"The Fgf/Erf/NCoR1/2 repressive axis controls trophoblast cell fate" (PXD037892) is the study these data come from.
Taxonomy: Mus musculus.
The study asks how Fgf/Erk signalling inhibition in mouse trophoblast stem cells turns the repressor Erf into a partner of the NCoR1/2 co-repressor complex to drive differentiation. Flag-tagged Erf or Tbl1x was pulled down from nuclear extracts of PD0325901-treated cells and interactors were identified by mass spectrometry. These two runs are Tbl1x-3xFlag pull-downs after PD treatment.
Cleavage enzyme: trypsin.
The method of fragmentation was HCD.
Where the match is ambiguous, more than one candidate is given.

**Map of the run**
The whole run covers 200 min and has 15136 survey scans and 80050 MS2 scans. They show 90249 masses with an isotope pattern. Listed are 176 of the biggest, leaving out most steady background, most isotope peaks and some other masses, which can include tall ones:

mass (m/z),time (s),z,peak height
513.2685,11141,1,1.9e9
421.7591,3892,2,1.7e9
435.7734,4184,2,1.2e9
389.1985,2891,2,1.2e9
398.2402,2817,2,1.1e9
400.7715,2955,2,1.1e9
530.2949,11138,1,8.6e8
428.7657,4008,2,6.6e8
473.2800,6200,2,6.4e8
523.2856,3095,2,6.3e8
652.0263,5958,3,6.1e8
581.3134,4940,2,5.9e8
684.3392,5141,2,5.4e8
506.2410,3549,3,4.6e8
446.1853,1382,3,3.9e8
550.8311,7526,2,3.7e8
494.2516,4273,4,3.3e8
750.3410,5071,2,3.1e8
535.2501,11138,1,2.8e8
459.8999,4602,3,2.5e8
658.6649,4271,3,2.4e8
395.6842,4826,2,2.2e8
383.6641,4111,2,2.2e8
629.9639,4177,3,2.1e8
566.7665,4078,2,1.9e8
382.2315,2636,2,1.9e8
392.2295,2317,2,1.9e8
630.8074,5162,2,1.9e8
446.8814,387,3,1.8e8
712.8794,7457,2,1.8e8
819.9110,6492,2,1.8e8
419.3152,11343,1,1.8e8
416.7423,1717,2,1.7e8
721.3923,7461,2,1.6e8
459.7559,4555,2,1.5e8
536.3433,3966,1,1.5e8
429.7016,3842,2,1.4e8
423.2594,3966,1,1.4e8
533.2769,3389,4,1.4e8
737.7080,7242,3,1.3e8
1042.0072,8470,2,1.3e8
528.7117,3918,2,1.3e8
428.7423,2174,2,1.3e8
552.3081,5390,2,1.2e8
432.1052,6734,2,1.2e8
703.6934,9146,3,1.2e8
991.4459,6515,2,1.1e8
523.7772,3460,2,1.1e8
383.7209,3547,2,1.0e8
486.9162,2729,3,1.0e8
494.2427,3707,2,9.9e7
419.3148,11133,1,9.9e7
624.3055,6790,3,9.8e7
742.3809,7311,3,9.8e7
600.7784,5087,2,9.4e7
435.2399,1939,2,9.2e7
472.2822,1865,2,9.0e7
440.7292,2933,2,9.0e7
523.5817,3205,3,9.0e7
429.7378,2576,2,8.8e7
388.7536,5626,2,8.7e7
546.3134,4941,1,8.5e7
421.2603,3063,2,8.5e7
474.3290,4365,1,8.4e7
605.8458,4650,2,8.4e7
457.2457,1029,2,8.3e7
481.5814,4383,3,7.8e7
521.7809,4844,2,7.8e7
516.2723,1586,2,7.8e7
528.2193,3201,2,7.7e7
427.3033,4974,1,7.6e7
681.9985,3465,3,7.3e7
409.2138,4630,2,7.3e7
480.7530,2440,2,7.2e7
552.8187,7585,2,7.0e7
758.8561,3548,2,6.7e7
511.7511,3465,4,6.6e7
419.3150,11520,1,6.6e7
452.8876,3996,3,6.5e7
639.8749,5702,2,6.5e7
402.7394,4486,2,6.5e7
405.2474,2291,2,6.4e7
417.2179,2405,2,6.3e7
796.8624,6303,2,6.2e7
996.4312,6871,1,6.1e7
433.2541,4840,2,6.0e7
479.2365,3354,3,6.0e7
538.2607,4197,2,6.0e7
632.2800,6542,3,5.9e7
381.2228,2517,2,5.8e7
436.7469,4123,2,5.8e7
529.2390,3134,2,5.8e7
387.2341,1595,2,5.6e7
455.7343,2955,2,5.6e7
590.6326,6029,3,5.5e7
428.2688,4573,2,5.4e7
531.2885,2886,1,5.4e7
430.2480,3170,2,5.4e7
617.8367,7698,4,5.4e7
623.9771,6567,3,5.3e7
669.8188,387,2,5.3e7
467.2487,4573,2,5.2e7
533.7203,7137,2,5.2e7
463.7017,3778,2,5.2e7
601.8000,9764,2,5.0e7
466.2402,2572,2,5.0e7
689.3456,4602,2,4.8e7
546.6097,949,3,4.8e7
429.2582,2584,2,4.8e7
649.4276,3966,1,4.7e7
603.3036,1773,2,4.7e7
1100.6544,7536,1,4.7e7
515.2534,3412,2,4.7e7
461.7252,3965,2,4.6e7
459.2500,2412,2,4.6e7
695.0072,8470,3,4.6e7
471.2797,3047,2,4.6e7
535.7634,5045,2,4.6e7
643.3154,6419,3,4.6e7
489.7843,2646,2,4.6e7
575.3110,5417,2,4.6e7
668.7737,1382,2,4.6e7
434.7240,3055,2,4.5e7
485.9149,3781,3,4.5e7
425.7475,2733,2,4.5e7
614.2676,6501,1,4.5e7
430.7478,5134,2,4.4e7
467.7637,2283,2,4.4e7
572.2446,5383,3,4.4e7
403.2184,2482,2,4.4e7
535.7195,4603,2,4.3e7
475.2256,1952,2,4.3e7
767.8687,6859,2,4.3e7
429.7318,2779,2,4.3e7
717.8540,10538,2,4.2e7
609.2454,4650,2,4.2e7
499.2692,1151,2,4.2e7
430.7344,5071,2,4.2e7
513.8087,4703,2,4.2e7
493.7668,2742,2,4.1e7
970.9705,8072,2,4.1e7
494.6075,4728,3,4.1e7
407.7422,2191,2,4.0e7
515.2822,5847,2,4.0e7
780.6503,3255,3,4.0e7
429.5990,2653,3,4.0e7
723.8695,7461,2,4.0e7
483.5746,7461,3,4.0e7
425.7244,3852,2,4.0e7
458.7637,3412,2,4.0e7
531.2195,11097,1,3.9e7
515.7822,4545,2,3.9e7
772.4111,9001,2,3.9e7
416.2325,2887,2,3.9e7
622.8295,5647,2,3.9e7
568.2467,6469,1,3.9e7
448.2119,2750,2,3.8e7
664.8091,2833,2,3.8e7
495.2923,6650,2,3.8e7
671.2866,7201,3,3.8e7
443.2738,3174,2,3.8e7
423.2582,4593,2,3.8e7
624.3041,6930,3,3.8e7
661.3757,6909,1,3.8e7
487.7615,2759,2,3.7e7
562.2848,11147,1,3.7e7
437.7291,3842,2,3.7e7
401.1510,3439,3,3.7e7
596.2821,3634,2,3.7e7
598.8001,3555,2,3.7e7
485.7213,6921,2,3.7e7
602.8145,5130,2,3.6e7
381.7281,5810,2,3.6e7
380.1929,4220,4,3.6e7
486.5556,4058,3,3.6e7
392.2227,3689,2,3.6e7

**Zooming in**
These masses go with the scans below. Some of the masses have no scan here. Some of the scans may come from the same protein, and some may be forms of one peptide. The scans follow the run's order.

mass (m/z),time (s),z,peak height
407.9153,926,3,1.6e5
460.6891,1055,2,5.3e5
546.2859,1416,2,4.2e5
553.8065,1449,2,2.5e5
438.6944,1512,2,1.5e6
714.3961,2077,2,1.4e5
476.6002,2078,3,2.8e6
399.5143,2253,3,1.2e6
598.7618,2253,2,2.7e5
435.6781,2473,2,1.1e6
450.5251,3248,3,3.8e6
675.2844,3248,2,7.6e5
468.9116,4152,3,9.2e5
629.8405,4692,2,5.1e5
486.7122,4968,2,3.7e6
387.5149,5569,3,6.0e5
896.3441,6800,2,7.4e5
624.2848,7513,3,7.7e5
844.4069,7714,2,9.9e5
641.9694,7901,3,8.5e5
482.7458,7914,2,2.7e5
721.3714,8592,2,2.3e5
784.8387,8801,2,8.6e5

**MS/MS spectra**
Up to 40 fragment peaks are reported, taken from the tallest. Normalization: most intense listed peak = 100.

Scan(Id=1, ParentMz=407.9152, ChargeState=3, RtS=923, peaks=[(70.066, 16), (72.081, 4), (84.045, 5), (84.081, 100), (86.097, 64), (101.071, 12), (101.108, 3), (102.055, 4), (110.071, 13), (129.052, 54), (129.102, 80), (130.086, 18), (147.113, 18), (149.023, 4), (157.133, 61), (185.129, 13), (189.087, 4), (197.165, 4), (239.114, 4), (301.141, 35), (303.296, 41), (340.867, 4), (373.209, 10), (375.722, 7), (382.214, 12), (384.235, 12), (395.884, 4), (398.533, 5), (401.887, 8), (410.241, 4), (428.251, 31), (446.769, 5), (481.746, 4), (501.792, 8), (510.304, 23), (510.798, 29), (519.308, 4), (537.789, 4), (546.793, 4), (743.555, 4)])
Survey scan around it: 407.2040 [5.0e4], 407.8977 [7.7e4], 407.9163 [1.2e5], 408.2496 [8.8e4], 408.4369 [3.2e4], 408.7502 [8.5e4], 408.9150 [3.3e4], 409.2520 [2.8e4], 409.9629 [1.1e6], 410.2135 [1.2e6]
Peak labels:
84.081 → K-NH3 immonium
129.102 → y1-H2O
86.097 → L/I immonium
157.133 → a2
428.251 → y4
510.798 → y9-NH3^2
510.304 → y9-H2O^2
147.113 → y1
130.086 → y1-NH3
70.066 → P immonium
185.129 → b2
384.235 → y10^3
101.071 → Q immonium
84.045 → Q-NH3 immonium
446.769 → y8-NH3^2
410.241 → y4-H2O
519.308 → y9^2
101.108 → K immonium
Rank 1: ALQQKPKPPSK - good
Protein: Nuclear factor related to kappa-B-binding protein (Nfrkb, Q6PIJ4)

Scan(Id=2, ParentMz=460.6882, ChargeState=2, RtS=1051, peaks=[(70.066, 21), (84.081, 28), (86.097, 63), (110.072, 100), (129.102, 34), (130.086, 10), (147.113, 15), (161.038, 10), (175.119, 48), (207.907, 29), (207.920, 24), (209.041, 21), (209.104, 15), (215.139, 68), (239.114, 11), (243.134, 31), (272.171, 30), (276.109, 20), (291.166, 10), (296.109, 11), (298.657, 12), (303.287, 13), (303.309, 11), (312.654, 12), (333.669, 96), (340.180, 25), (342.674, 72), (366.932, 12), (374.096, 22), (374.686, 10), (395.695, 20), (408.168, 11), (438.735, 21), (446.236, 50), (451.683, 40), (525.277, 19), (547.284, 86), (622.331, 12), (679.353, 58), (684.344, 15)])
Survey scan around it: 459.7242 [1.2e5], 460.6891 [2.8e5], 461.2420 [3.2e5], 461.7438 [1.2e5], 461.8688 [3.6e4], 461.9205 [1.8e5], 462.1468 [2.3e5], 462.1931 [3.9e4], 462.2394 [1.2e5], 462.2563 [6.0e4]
Peak labels:
110.072 → H immonium
333.669 → y6-H2O^2
547.284 → y5
342.674 → y6^2
446.236 → y4
175.119 → y1
451.683 → parent-H2O^2
374.096 → b3
209.041 → a2
684.344 → y6
239.114 → int. HT
408.168 → y7-H2O^2
Rank 1: SC[Methylthio]HTGVDR - good
Protein: Serotransferrin (Tf, Q921I1)

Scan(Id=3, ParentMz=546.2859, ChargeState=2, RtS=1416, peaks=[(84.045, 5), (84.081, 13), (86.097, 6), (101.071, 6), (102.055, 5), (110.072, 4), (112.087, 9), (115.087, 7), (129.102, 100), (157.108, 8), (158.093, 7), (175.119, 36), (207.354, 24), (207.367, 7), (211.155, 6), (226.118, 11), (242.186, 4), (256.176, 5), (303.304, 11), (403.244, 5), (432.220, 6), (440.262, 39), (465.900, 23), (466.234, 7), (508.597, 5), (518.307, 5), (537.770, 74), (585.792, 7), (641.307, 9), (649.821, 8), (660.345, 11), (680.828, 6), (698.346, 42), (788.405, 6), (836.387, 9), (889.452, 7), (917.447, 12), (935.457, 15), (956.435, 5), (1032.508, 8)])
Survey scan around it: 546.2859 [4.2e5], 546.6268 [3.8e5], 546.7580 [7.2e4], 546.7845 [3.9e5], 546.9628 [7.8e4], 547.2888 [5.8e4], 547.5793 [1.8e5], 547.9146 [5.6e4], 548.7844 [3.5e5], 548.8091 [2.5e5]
Peak labels:
537.770 → parent-NH3^2
175.119 → y1
935.457 → y7
917.447 → b7
660.345 → b5
836.387 → y6
112.087 → R-NH3 immonium
157.108 → y1-H2O
158.093 → y1-NH3
889.452 → a7
788.405 → b6
432.220 → y3
101.071 → Q immonium
403.244 → b3
256.176 → b2
102.055 → E immonium
84.045 → E-H2O immonium
Rank 1: RVFQEQER - firm
Protein: Nuclear factor related to kappa-B-binding protein (Nfrkb, Q6PIJ4)

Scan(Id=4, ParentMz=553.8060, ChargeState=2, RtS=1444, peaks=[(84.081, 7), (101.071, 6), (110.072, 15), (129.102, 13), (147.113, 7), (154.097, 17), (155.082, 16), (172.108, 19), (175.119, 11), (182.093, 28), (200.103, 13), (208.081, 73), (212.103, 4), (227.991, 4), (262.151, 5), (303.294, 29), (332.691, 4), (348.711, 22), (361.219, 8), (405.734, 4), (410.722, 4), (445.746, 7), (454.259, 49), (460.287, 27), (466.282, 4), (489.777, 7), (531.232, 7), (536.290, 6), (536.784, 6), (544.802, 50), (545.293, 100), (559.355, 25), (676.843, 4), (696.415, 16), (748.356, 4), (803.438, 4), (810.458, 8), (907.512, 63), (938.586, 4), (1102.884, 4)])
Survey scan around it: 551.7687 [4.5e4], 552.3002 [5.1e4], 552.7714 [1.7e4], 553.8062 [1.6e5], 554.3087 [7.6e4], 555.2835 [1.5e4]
Peak labels:
545.293 → parent-NH3^2
907.512 → y8
544.802 → parent-H2O^2
454.259 → y8^2
182.093 → b2-H2O
460.287 → y4
559.355 → y5
348.711 → y6^2
172.108 → a2
696.415 → y6
110.072 → H immonium
200.103 → b2
175.119 → y1
361.219 → y3
810.458 → y7
489.777 → y9^2
531.232 → b5-NH3
445.746 → y8-NH3^2
101.071 → a1
262.151 → y2
212.103 → int. PN
405.734 → y7^2
Rank 1: QAPNHVVVSR - firm
Protein: Serotransferrin (Tf, Q921I1)

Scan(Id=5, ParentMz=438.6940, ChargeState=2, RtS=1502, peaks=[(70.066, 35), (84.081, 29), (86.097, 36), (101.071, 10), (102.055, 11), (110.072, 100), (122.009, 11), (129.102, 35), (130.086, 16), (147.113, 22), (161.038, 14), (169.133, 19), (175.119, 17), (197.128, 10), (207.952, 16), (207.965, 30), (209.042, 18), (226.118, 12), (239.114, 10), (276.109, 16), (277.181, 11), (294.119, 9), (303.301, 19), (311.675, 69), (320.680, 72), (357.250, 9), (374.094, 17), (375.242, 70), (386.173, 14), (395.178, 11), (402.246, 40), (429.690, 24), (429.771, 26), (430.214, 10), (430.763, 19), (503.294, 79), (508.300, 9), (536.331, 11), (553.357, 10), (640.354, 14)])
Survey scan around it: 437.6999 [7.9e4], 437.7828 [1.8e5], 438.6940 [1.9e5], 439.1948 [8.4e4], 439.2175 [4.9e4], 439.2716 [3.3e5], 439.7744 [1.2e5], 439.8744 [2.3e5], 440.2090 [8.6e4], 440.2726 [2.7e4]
Peak labels:
110.072 → H immonium
503.294 → y5
320.680 → y6^2
311.675 → y6-H2O^2
402.246 → y4
86.097 → L/I immonium
429.690 → parent-H2O^2
209.042 → a2
175.119 → y1
374.094 → b3
640.354 → y6
386.173 → y7-H2O^2
395.178 → y7^2
239.114 → int. HT
Rank 1: SC[Methylthio]HTGLGR - firm
Protein: Serotransferrin (Tf, Q921I1) (or a close relative)

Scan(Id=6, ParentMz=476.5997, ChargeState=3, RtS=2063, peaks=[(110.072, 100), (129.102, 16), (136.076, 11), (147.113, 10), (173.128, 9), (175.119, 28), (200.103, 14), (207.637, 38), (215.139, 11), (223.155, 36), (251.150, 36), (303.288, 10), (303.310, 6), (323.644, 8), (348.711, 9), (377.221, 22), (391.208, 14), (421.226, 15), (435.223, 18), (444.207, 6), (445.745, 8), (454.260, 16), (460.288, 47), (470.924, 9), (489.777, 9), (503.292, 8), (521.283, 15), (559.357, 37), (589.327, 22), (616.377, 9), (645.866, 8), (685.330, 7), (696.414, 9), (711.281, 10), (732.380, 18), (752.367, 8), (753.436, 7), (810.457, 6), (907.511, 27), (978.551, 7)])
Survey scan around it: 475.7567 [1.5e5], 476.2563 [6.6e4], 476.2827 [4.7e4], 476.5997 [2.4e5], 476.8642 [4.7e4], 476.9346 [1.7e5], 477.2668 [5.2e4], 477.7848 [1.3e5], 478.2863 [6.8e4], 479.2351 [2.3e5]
Against scan 4, this peptide measures about 321.18 Da heavier. Recurring here: scan 4's y4, y5, y6, y6^2, y7, y8, y8^2 and y9^2. Shifted by that mass: that scan's b2 to 521.283 (b5 here).
Peak labels:
110.072 → H immonium
460.288 → y4
559.357 → y5
251.150 → b2
223.155 → a2
175.119 → y1
907.511 → y8
589.327 → y11^2
435.223 → b8^2
732.380 → b7
454.260 → y8^2
521.283 → b5
200.103 → int. AQ
348.711 → y6^2
489.777 → y9^2
470.924 → parent-NH3^3
696.414 → y6
645.866 → y12^2
445.745 → y8-NH3^2
978.551 → y9
810.457 → y7
Rank 1: HLAQAPNHVVVSR - firm
Protein: Serotransferrin (Tf, Q921I1)

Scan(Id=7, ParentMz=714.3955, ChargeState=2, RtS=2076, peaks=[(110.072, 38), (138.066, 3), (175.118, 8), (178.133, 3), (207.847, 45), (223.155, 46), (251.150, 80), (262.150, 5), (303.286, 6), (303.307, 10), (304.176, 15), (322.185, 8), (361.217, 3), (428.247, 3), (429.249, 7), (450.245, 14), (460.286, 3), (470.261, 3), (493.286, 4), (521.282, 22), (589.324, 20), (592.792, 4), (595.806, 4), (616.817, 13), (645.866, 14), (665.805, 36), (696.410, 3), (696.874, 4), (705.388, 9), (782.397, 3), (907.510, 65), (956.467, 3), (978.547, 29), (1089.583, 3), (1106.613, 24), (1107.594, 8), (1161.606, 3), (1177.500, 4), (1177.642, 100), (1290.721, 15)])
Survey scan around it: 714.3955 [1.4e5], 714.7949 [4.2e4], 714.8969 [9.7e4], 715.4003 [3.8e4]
The same neutral mass as scan 6, at another charge and at about the same time. Recurring here: scan 6's b5, y1, y4, y6, y8, y9, y11^2 and y12^2.
Peak labels:
1177.642 → y11
251.150 → b2
907.510 → y8
223.155 → a2
110.072 → H immonium
978.547 → y9
1106.613 → y10
521.282 → b5
589.324 → y11^2
304.176 → b3-H2O
1290.721 → y12
645.866 → y12^2
450.245 → b4
705.388 → parent-H2O^2
175.118 → y1
322.185 → b3
262.150 → y2
493.286 → a5
460.286 → y4
361.217 → y3
696.410 → y6
1089.583 → y10-NH3
Rank 1: HLAQAPNHVVVSR - firm
Protein: Serotransferrin (Tf, Q921I1)

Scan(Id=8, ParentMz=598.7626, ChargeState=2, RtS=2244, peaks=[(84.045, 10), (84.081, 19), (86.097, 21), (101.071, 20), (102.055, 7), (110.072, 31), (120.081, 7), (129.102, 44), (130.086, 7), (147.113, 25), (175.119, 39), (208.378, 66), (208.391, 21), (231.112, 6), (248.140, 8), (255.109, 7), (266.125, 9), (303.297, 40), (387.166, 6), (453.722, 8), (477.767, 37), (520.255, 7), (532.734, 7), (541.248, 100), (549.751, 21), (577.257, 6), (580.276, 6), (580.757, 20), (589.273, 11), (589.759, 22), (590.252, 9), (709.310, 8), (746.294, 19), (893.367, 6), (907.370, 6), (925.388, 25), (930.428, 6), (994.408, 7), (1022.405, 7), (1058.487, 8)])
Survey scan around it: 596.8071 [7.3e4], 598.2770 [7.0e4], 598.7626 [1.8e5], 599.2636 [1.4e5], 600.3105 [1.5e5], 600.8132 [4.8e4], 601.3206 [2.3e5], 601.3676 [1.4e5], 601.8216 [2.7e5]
Peak labels:
541.248 → y8^2
175.119 → y1
925.388 → y7
589.759 → parent-H2O^2
746.294 → b6
84.045 → E-H2O immonium
590.252 → parent-NH3^2
709.310 → y5
102.055 → E immonium
1022.405 → b8
120.081 → F immonium
532.734 → y8-NH3^2
994.408 → a8
255.109 → b2-NH3
907.370 → y7-H2O
893.367 → b7
580.276 → y4
Rank 1: DRSEEEFER - firm
Protein: Nuclear factor related to kappa-B-binding protein (Nfrkb, Q6PIJ4)

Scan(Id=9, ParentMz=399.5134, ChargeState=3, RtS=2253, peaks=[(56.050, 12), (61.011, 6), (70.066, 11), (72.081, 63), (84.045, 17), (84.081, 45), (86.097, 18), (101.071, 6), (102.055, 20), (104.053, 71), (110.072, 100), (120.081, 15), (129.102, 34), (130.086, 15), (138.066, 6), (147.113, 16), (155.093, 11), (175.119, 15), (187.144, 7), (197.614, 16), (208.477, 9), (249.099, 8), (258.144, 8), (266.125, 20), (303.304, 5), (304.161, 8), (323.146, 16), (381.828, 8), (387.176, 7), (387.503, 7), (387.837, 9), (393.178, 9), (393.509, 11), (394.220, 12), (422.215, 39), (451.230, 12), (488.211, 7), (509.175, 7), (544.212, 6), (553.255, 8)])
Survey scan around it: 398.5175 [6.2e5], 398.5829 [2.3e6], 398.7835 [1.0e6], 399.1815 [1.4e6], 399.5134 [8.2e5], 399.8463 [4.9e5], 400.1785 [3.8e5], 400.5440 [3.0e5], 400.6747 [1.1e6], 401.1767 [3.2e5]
Peak labels:
102.055 → E immonium
84.045 → E-H2O immonium
120.081 → F immonium
175.119 → y1
451.230 → y3
393.509 → parent-H2O^3
304.161 → y2
488.211 → b4
Rank 1: DRSEEEFER - good
Protein: Nuclear factor related to kappa-B-binding protein (Nfrkb, Q6PIJ4)

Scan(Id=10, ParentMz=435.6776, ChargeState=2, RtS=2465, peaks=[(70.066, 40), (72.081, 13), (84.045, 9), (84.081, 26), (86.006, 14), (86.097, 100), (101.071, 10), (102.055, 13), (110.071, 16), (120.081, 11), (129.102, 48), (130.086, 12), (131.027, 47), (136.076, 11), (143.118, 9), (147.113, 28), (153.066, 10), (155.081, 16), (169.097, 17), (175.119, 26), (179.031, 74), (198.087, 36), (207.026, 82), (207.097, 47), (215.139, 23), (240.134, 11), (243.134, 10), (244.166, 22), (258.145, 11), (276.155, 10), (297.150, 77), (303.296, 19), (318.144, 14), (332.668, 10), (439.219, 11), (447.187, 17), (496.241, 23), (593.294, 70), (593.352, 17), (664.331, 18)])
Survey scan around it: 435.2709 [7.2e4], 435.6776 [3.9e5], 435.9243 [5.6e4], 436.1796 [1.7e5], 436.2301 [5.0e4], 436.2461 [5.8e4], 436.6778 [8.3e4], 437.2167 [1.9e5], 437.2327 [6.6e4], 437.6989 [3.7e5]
Peak labels:
207.026 → b2
297.150 → y5^2
179.031 → a2
593.294 → y5
129.102 → y1-H2O
70.066 → P immonium
147.113 → y1
84.081 → K-NH3 immonium
496.241 → y4
664.331 → y6
447.187 → int. PGYE
169.097 → int. AP
155.081 → int. PG
318.144 → int. PGY
102.055 → E immonium
130.086 → y1-NH3
439.219 → y3
258.145 → y2-H2O
136.076 → Y immonium
276.155 → y2
332.668 → y6^2
84.045 → E-H2O immonium
Rank 1: GC[Methylthio]APGYEK - firm
Protein: Serotransferrin (Tf, Q921I1)

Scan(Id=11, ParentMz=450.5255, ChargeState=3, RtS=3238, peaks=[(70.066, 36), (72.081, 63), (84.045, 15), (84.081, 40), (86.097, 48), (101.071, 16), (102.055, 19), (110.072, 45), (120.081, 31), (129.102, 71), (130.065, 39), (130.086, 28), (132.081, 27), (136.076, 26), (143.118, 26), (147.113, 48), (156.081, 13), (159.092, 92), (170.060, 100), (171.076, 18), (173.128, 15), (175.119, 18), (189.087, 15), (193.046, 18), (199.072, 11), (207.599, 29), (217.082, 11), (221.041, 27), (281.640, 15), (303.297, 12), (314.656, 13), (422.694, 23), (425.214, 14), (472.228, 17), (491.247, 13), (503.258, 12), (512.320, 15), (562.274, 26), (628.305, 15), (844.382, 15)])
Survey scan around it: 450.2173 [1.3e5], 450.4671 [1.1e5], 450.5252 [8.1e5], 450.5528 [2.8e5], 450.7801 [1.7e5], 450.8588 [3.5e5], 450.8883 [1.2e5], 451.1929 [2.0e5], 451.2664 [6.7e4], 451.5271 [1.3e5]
Peak labels:
159.092 → W immonium
129.102 → y1-H2O
72.081 → V immonium
147.113 → y1
110.072 → H immonium
84.081 → K-NH3 immonium
130.086 → y1-NH3
422.694 → y7^2
102.055 → E immonium
472.228 → y8^2
84.045 → E-H2O immonium
628.305 → y5
844.382 → y7
491.247 → y4
314.656 → y5^2
Rank 1: WC[Methylthio]AVSEHENTK - firm
Protein: Serotransferrin (Tf, Q921I1)

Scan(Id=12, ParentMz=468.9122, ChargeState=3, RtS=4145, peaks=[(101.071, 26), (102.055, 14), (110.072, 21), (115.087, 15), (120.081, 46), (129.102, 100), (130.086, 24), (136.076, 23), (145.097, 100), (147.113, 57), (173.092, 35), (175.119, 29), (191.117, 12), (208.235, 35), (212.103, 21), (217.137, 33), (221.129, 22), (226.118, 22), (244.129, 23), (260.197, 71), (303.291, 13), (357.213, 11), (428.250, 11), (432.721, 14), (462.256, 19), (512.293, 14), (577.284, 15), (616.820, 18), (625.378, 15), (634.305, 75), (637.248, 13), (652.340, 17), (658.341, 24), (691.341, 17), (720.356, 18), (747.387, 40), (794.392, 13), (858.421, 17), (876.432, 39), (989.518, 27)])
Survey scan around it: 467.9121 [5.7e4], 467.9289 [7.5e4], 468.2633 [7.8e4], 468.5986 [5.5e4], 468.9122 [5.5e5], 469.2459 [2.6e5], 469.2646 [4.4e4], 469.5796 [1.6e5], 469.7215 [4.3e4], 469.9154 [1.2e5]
Peak labels:
129.102 → y1-H2O
145.097 → a2
634.305 → y6
260.197 → y2
147.113 → y1
747.387 → y7
876.432 → y8
173.092 → b2
989.518 → y9
130.086 → y1-NH3
658.341 → b6
244.129 → int. DK
462.256 → y4
616.820 → y11^2
652.340 → y12^2
858.421 → y8-H2O
577.284 → y5
102.055 → E immonium
428.250 → int. ADKI
357.213 → y3-H2O
Rank 1: TADKIELGDSDLK - firm
Protein: Nuclear factor related to kappa-B-binding protein (Nfrkb, Q6PIJ4)

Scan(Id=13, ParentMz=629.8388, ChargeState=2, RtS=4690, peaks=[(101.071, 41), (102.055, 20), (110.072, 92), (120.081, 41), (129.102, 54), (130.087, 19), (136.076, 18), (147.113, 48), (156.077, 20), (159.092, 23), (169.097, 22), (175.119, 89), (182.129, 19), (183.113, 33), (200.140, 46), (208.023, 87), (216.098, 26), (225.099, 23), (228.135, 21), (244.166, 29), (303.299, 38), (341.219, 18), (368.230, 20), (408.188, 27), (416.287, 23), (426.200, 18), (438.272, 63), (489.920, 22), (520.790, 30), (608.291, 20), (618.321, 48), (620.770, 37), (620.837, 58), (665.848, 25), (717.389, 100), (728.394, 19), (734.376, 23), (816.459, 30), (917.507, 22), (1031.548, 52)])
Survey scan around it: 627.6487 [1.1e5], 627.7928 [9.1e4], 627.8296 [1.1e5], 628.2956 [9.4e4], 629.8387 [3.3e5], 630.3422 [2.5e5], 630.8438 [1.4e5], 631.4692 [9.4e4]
Peak labels:
717.389 → y7
175.119 → y1
620.837 → parent-H2O^2
1031.548 → y10
618.321 → y6
200.140 → a2
101.071 → a1
816.459 → y8
216.098 → int. SGA
917.507 → y9
228.135 → b2
728.394 → b7
426.200 → b4-NH3
Rank 1: QVNTVVSGALDR - firm
Protein: Nuclear factor related to kappa-B-binding protein (Nfrkb, Q6PIJ4)

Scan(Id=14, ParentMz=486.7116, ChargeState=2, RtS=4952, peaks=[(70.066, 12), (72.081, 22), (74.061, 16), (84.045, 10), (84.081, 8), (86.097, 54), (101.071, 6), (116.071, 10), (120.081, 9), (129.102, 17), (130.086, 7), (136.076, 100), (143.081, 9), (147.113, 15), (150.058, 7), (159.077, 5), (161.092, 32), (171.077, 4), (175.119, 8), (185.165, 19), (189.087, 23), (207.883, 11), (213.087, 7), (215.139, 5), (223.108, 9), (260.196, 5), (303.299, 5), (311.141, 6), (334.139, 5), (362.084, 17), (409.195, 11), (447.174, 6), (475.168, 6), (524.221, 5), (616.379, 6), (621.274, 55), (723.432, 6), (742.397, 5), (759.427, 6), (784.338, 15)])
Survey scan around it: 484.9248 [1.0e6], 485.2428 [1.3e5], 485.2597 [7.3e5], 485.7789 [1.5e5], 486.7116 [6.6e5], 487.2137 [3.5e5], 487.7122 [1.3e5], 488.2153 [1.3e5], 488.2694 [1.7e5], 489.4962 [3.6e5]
Peak labels:
136.076 → Y immonium
621.274 → y5
86.097 → L/I immonium
161.092 → a2
189.087 → b2
362.084 → int. PDC[Methylthio]
129.102 → y1-H2O
74.061 → a1
784.338 → y6
147.113 → y1
70.066 → P immonium
409.195 → y3
84.081 → K-NH3 immonium
130.086 → y1-NH3
213.087 → int. PD
311.141 → y5^2
475.168 → int. PDC[Methylthio]I
524.221 → y4
260.196 → y2
334.139 → b3-H2O
171.077 → b2-H2O
Rank 1: TSYPDC[Methylthio]IK - firm
Protein: Serotransferrin (Tf, Q921I1)

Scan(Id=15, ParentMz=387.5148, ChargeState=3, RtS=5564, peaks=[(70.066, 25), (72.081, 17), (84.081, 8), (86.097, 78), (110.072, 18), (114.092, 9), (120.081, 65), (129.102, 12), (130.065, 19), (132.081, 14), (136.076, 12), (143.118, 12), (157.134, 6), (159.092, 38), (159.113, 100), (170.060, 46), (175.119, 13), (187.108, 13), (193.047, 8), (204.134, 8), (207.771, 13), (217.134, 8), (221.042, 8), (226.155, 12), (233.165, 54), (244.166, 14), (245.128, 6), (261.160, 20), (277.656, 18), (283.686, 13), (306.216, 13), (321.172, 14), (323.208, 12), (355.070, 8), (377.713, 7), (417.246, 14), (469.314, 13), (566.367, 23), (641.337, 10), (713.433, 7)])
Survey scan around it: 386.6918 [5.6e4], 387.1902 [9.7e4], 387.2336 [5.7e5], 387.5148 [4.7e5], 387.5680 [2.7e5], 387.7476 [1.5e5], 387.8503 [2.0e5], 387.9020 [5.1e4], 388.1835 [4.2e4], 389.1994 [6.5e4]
Peak labels:
86.097 → L/I immonium
159.092 → W immonium
110.072 → H immonium
277.656 → y4^2
321.172 → y5^2
417.246 → y3
175.119 → y1
641.337 → y5
377.713 → y6^2
Rank 1: WC[Methylthio]ALSHLER - firm
Protein: Serotransferrin (Tf, Q921I1)

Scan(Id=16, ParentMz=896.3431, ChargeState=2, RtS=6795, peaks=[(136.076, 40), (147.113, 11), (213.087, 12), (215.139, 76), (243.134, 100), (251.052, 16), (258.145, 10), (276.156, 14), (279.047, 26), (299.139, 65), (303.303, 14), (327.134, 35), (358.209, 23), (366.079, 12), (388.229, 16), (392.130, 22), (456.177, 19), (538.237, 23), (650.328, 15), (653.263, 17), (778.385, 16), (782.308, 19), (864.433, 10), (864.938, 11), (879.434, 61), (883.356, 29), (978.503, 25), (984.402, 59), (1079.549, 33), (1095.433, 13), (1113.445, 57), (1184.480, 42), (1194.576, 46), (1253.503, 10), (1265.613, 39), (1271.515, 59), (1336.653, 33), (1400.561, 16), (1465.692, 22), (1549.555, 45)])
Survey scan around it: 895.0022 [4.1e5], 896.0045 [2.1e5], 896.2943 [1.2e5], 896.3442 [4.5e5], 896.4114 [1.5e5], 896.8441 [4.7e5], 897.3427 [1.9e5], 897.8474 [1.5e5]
Peak labels:
243.134 → b2
215.139 → a2
984.402 → y8
1271.515 → y11
1113.445 → y9
1549.555 → y13
1184.480 → y10
883.356 → y7
279.047 → int. EC[Methylthio]
538.237 → y4
392.130 → b3
782.308 → y6
653.263 → y5
1400.561 → y12
251.052 → int. EC[Methylthio]-CO
276.156 → y2
1095.433 → y9-H2O
366.079 → int. C[Methylthio]ES
147.113 → y1
258.145 → y2-H2O
1253.503 → y11-H2O
Rank 1: IEC[Methylthio]ESAETTEDC[Methylthio]IEK - firm
Protein: Serotransferrin (Tf, Q921I1)

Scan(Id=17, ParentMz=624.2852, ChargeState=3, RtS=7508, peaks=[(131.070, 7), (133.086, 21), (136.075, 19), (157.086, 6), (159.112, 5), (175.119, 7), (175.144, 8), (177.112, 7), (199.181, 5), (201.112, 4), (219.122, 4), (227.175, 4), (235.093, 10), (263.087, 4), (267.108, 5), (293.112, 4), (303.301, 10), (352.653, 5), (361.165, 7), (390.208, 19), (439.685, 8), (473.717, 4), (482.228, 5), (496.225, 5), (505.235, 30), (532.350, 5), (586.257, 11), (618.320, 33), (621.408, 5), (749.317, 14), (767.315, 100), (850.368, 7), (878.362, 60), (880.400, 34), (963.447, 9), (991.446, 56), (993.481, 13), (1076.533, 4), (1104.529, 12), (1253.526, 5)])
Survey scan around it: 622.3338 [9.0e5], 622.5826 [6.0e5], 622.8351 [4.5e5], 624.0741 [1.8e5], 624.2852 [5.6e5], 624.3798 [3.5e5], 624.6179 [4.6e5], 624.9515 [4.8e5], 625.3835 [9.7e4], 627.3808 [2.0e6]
Peak labels:
767.315 → y6
878.362 → b7
991.446 → b8
880.400 → y7
618.320 → y5
505.235 → y4
390.208 → y3
136.075 → Y immonium
749.317 → b6
993.481 → y8
1104.529 → b9
586.257 → b5
235.093 → int. LC[Methylthio]-CO
963.447 → a8
439.685 → b7^2
850.368 → a7
175.119 → y1
199.181 → int. LL-CO
1253.526 → b10
496.225 → b8^2
293.112 → int. YE
227.175 → int. LL
263.087 → int. LC[Methylthio]
1076.533 → a9
Rank 1: ADRDQYELLC[Methylthio]LDNTR - firm
Protein: Serotransferrin (Tf, Q921I1)

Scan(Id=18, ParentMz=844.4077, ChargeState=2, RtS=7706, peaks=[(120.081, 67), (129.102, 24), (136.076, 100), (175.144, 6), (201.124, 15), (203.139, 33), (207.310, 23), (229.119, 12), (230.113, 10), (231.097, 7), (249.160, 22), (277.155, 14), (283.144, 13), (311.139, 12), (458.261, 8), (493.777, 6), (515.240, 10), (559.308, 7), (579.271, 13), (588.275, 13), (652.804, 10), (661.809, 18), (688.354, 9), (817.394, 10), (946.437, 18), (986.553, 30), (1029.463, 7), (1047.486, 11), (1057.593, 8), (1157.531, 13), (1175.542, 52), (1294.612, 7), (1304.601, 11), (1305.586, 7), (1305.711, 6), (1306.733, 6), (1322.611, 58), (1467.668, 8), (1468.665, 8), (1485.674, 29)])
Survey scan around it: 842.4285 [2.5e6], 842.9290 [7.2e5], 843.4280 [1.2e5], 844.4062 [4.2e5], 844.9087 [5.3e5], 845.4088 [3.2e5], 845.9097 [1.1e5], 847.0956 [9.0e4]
Peak labels: none
Rank 1: not identified

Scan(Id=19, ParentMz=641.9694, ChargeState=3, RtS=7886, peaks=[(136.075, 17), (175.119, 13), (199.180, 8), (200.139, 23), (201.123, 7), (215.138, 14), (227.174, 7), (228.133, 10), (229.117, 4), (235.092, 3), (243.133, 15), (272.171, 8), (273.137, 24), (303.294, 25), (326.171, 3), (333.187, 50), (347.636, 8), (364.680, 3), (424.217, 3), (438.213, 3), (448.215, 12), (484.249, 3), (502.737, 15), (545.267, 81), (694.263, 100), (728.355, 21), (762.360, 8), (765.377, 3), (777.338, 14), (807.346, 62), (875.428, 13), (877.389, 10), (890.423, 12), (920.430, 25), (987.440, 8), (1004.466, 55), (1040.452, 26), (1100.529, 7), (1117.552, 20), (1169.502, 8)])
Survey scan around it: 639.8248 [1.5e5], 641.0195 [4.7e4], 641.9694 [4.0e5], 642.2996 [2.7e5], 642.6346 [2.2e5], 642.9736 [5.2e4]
Peak labels:
694.263 → y6
545.267 → y5
807.346 → y7
1004.466 → b8
333.187 → y3
920.430 → y8
273.137 → y5^2
200.139 → a2
728.355 → b6
1117.552 → b9
243.133 → int. EL
502.737 → b8^2
215.138 → int. EL-CO
175.119 → y1
875.428 → b7
448.215 → y4
228.133 → b2
199.180 → int. LL-CO
347.636 → y6^2
987.440 → b8-NH3
1100.529 → b9-NH3
227.174 → int. LL
438.213 → b7^2
364.680 → b6^2
Rank 1: NLKQEDFELLC[Methylthio]PDGTR - firm
Protein: Serotransferrin (Tf, Q921I1)

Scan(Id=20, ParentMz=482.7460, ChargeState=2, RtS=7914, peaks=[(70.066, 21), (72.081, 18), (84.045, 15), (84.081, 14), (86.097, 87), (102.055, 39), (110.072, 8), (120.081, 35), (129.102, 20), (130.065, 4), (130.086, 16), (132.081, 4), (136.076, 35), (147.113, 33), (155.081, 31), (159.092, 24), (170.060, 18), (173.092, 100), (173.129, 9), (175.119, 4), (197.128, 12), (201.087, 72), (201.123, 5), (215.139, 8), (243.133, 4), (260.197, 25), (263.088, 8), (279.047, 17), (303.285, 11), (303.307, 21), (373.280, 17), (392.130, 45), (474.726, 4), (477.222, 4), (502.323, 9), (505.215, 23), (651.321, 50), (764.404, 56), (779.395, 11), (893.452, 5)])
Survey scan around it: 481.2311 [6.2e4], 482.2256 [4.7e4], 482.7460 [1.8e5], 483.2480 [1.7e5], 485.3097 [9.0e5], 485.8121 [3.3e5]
Peak labels:
173.092 → a2
86.097 → L/I immonium
201.087 → b2
764.404 → y6
651.321 → y5
392.130 → int. EIC[Methylthio]
102.055 → E immonium
147.113 → y1
260.197 → y2
505.215 → int. IC[Methylthio]EL
129.102 → y1-H2O
279.047 → int. C[Methylthio]E
373.280 → y3
130.086 → y1-NH3
84.045 → E-H2O immonium
84.081 → K-NH3 immonium
502.323 → y4
263.088 → int. IC[Methylthio]
215.139 → int. EI-CO
893.452 → y7
243.133 → int. EI
Rank 1: AEIC[Methylthio]ELLK - firm
Protein: Nuclear factor related to kappa-B-binding protein (Nfrkb, Q6PIJ4)

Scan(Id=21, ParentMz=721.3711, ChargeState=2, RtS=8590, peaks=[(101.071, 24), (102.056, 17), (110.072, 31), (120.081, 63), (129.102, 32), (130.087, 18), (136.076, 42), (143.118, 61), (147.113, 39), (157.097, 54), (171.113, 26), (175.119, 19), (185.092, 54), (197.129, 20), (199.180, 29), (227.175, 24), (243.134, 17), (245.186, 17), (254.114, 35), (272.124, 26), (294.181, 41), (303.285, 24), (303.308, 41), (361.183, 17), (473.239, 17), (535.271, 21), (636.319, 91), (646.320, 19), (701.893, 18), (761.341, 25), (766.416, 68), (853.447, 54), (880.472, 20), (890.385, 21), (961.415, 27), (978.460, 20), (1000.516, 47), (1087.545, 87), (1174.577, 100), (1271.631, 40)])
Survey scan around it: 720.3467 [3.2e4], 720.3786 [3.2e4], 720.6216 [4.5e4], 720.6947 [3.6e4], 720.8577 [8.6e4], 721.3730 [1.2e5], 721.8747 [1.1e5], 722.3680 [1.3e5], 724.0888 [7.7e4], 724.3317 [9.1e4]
Peak labels:
1174.577 → y10
636.319 → y11^2
1087.545 → y9
766.416 → y6
120.081 → F immonium
143.118 → a2
185.092 → int. PS
157.097 → int. PS-CO
853.447 → y7
1000.516 → y8
294.181 → y2
1271.631 → y11
147.113 → y1
254.114 → int. PSS-H2O
129.102 → y1-H2O
272.124 → int. PSS
171.113 → b2
535.271 → y9-H2O^2
197.129 → int. VP
130.087 → y1-NH3
473.239 → int. PFVE
102.056 → E immonium
Rank 1: AVPSSFSPFVEFK - firm
Protein: Nuclear factor related to kappa-B-binding protein (Nfrkb, Q6PIJ4)

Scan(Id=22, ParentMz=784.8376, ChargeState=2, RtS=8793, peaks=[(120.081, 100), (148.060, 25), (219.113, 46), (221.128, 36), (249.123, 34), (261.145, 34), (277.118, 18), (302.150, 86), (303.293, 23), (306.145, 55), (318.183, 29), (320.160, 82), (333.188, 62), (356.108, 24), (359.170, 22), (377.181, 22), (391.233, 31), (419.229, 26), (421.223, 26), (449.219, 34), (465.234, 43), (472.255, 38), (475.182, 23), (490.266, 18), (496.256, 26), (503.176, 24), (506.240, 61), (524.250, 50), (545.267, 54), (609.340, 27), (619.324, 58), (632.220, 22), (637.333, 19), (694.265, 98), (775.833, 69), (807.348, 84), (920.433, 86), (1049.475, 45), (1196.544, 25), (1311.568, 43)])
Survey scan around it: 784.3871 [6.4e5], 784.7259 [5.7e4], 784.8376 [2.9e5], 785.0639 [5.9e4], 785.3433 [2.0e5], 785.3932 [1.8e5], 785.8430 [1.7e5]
Against scan 19, the neutral mass is about 355.23 Da lighter. Shared peaks include scan 19's y3, y5, y6, y7 and y8.
Peak labels:
120.081 → F immonium
694.265 → y6
920.433 → y8
807.348 → y7
775.833 → parent-H2O^2
333.188 → y3
545.267 → y5
1049.475 → y9
1311.568 → y11
249.123 → int. FE-CO
1196.544 → y10
503.176 → b4-NH3
356.108 → b3-NH3
632.220 → b5-NH3
277.118 → int. FE
Rank 1: QEDFELLC[Methylthio]PDGTR - firm
Protein: Serotransferrin (Tf, Q921I1)

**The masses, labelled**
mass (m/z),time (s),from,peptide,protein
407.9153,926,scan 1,ALQQKPKPPSK,Nfrkb
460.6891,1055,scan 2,SC[Methylthio]HTGVDR,Tf
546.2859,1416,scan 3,RVFQEQER,Nfrkb
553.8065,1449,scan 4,QAPNHVVVSR,Tf
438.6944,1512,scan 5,SC[Methylthio]HTGLGR,Tf (or a close relative)
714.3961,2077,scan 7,HLAQAPNHVVVSR,Tf
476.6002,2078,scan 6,HLAQAPNHVVVSR,Tf
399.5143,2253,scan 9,DRSEEEFER,Nfrkb
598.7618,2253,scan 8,DRSEEEFER,Nfrkb
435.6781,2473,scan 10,GC[Methylthio]APGYEK,Tf
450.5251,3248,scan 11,WC[Methylthio]AVSEHENTK,Tf
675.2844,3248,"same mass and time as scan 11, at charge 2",WC[Methylthio]AVSEHENTK,Tf
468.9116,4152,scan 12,TADKIELGDSDLK,Nfrkb
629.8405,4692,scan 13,QVNTVVSGALDR,Nfrkb
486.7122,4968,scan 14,TSYPDC[Methylthio]IK,Tf
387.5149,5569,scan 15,WC[Methylthio]ALSHLER,Tf
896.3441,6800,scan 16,IEC[Methylthio]ESAETTEDC[Methylthio]IEK,Tf
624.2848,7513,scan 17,ADRDQYELLC[Methylthio]LDNTR,Tf
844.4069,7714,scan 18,unassigned,-
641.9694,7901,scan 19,NLKQEDFELLC[Methylthio]PDGTR,Tf
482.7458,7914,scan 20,AEIC[Methylthio]ELLK,Nfrkb
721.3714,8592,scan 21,AVPSSFSPFVEFK,Nfrkb
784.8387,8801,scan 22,QEDFELLC[Methylthio]PDGTR,Tf

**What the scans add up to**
- Scans 1, 3, 8, 9, 12, 13, 20 and 21: 7 peptides of Nuclear factor related to kappa-B-binding protein (Nfrkb, Q6PIJ4). These scans cover residues 246-258, 440-452, 518-525, 597-604, 617-628, 652-660 and 674-684 of its 1296 residues.
- Scans 2, 4, 5, 6, 7, 10, 11, 14, 15, 16, 17, 19 and 22: 12 peptides of Serotransferrin (Tf, Q921I1). These scans cover residues 27-37, 62-69, 136-143, 237-251, 362-370, 384-398, 471-478, 505-512, 573-588 and 598-610 of its 697 residues. 1 of the peptides could also come from a close relative.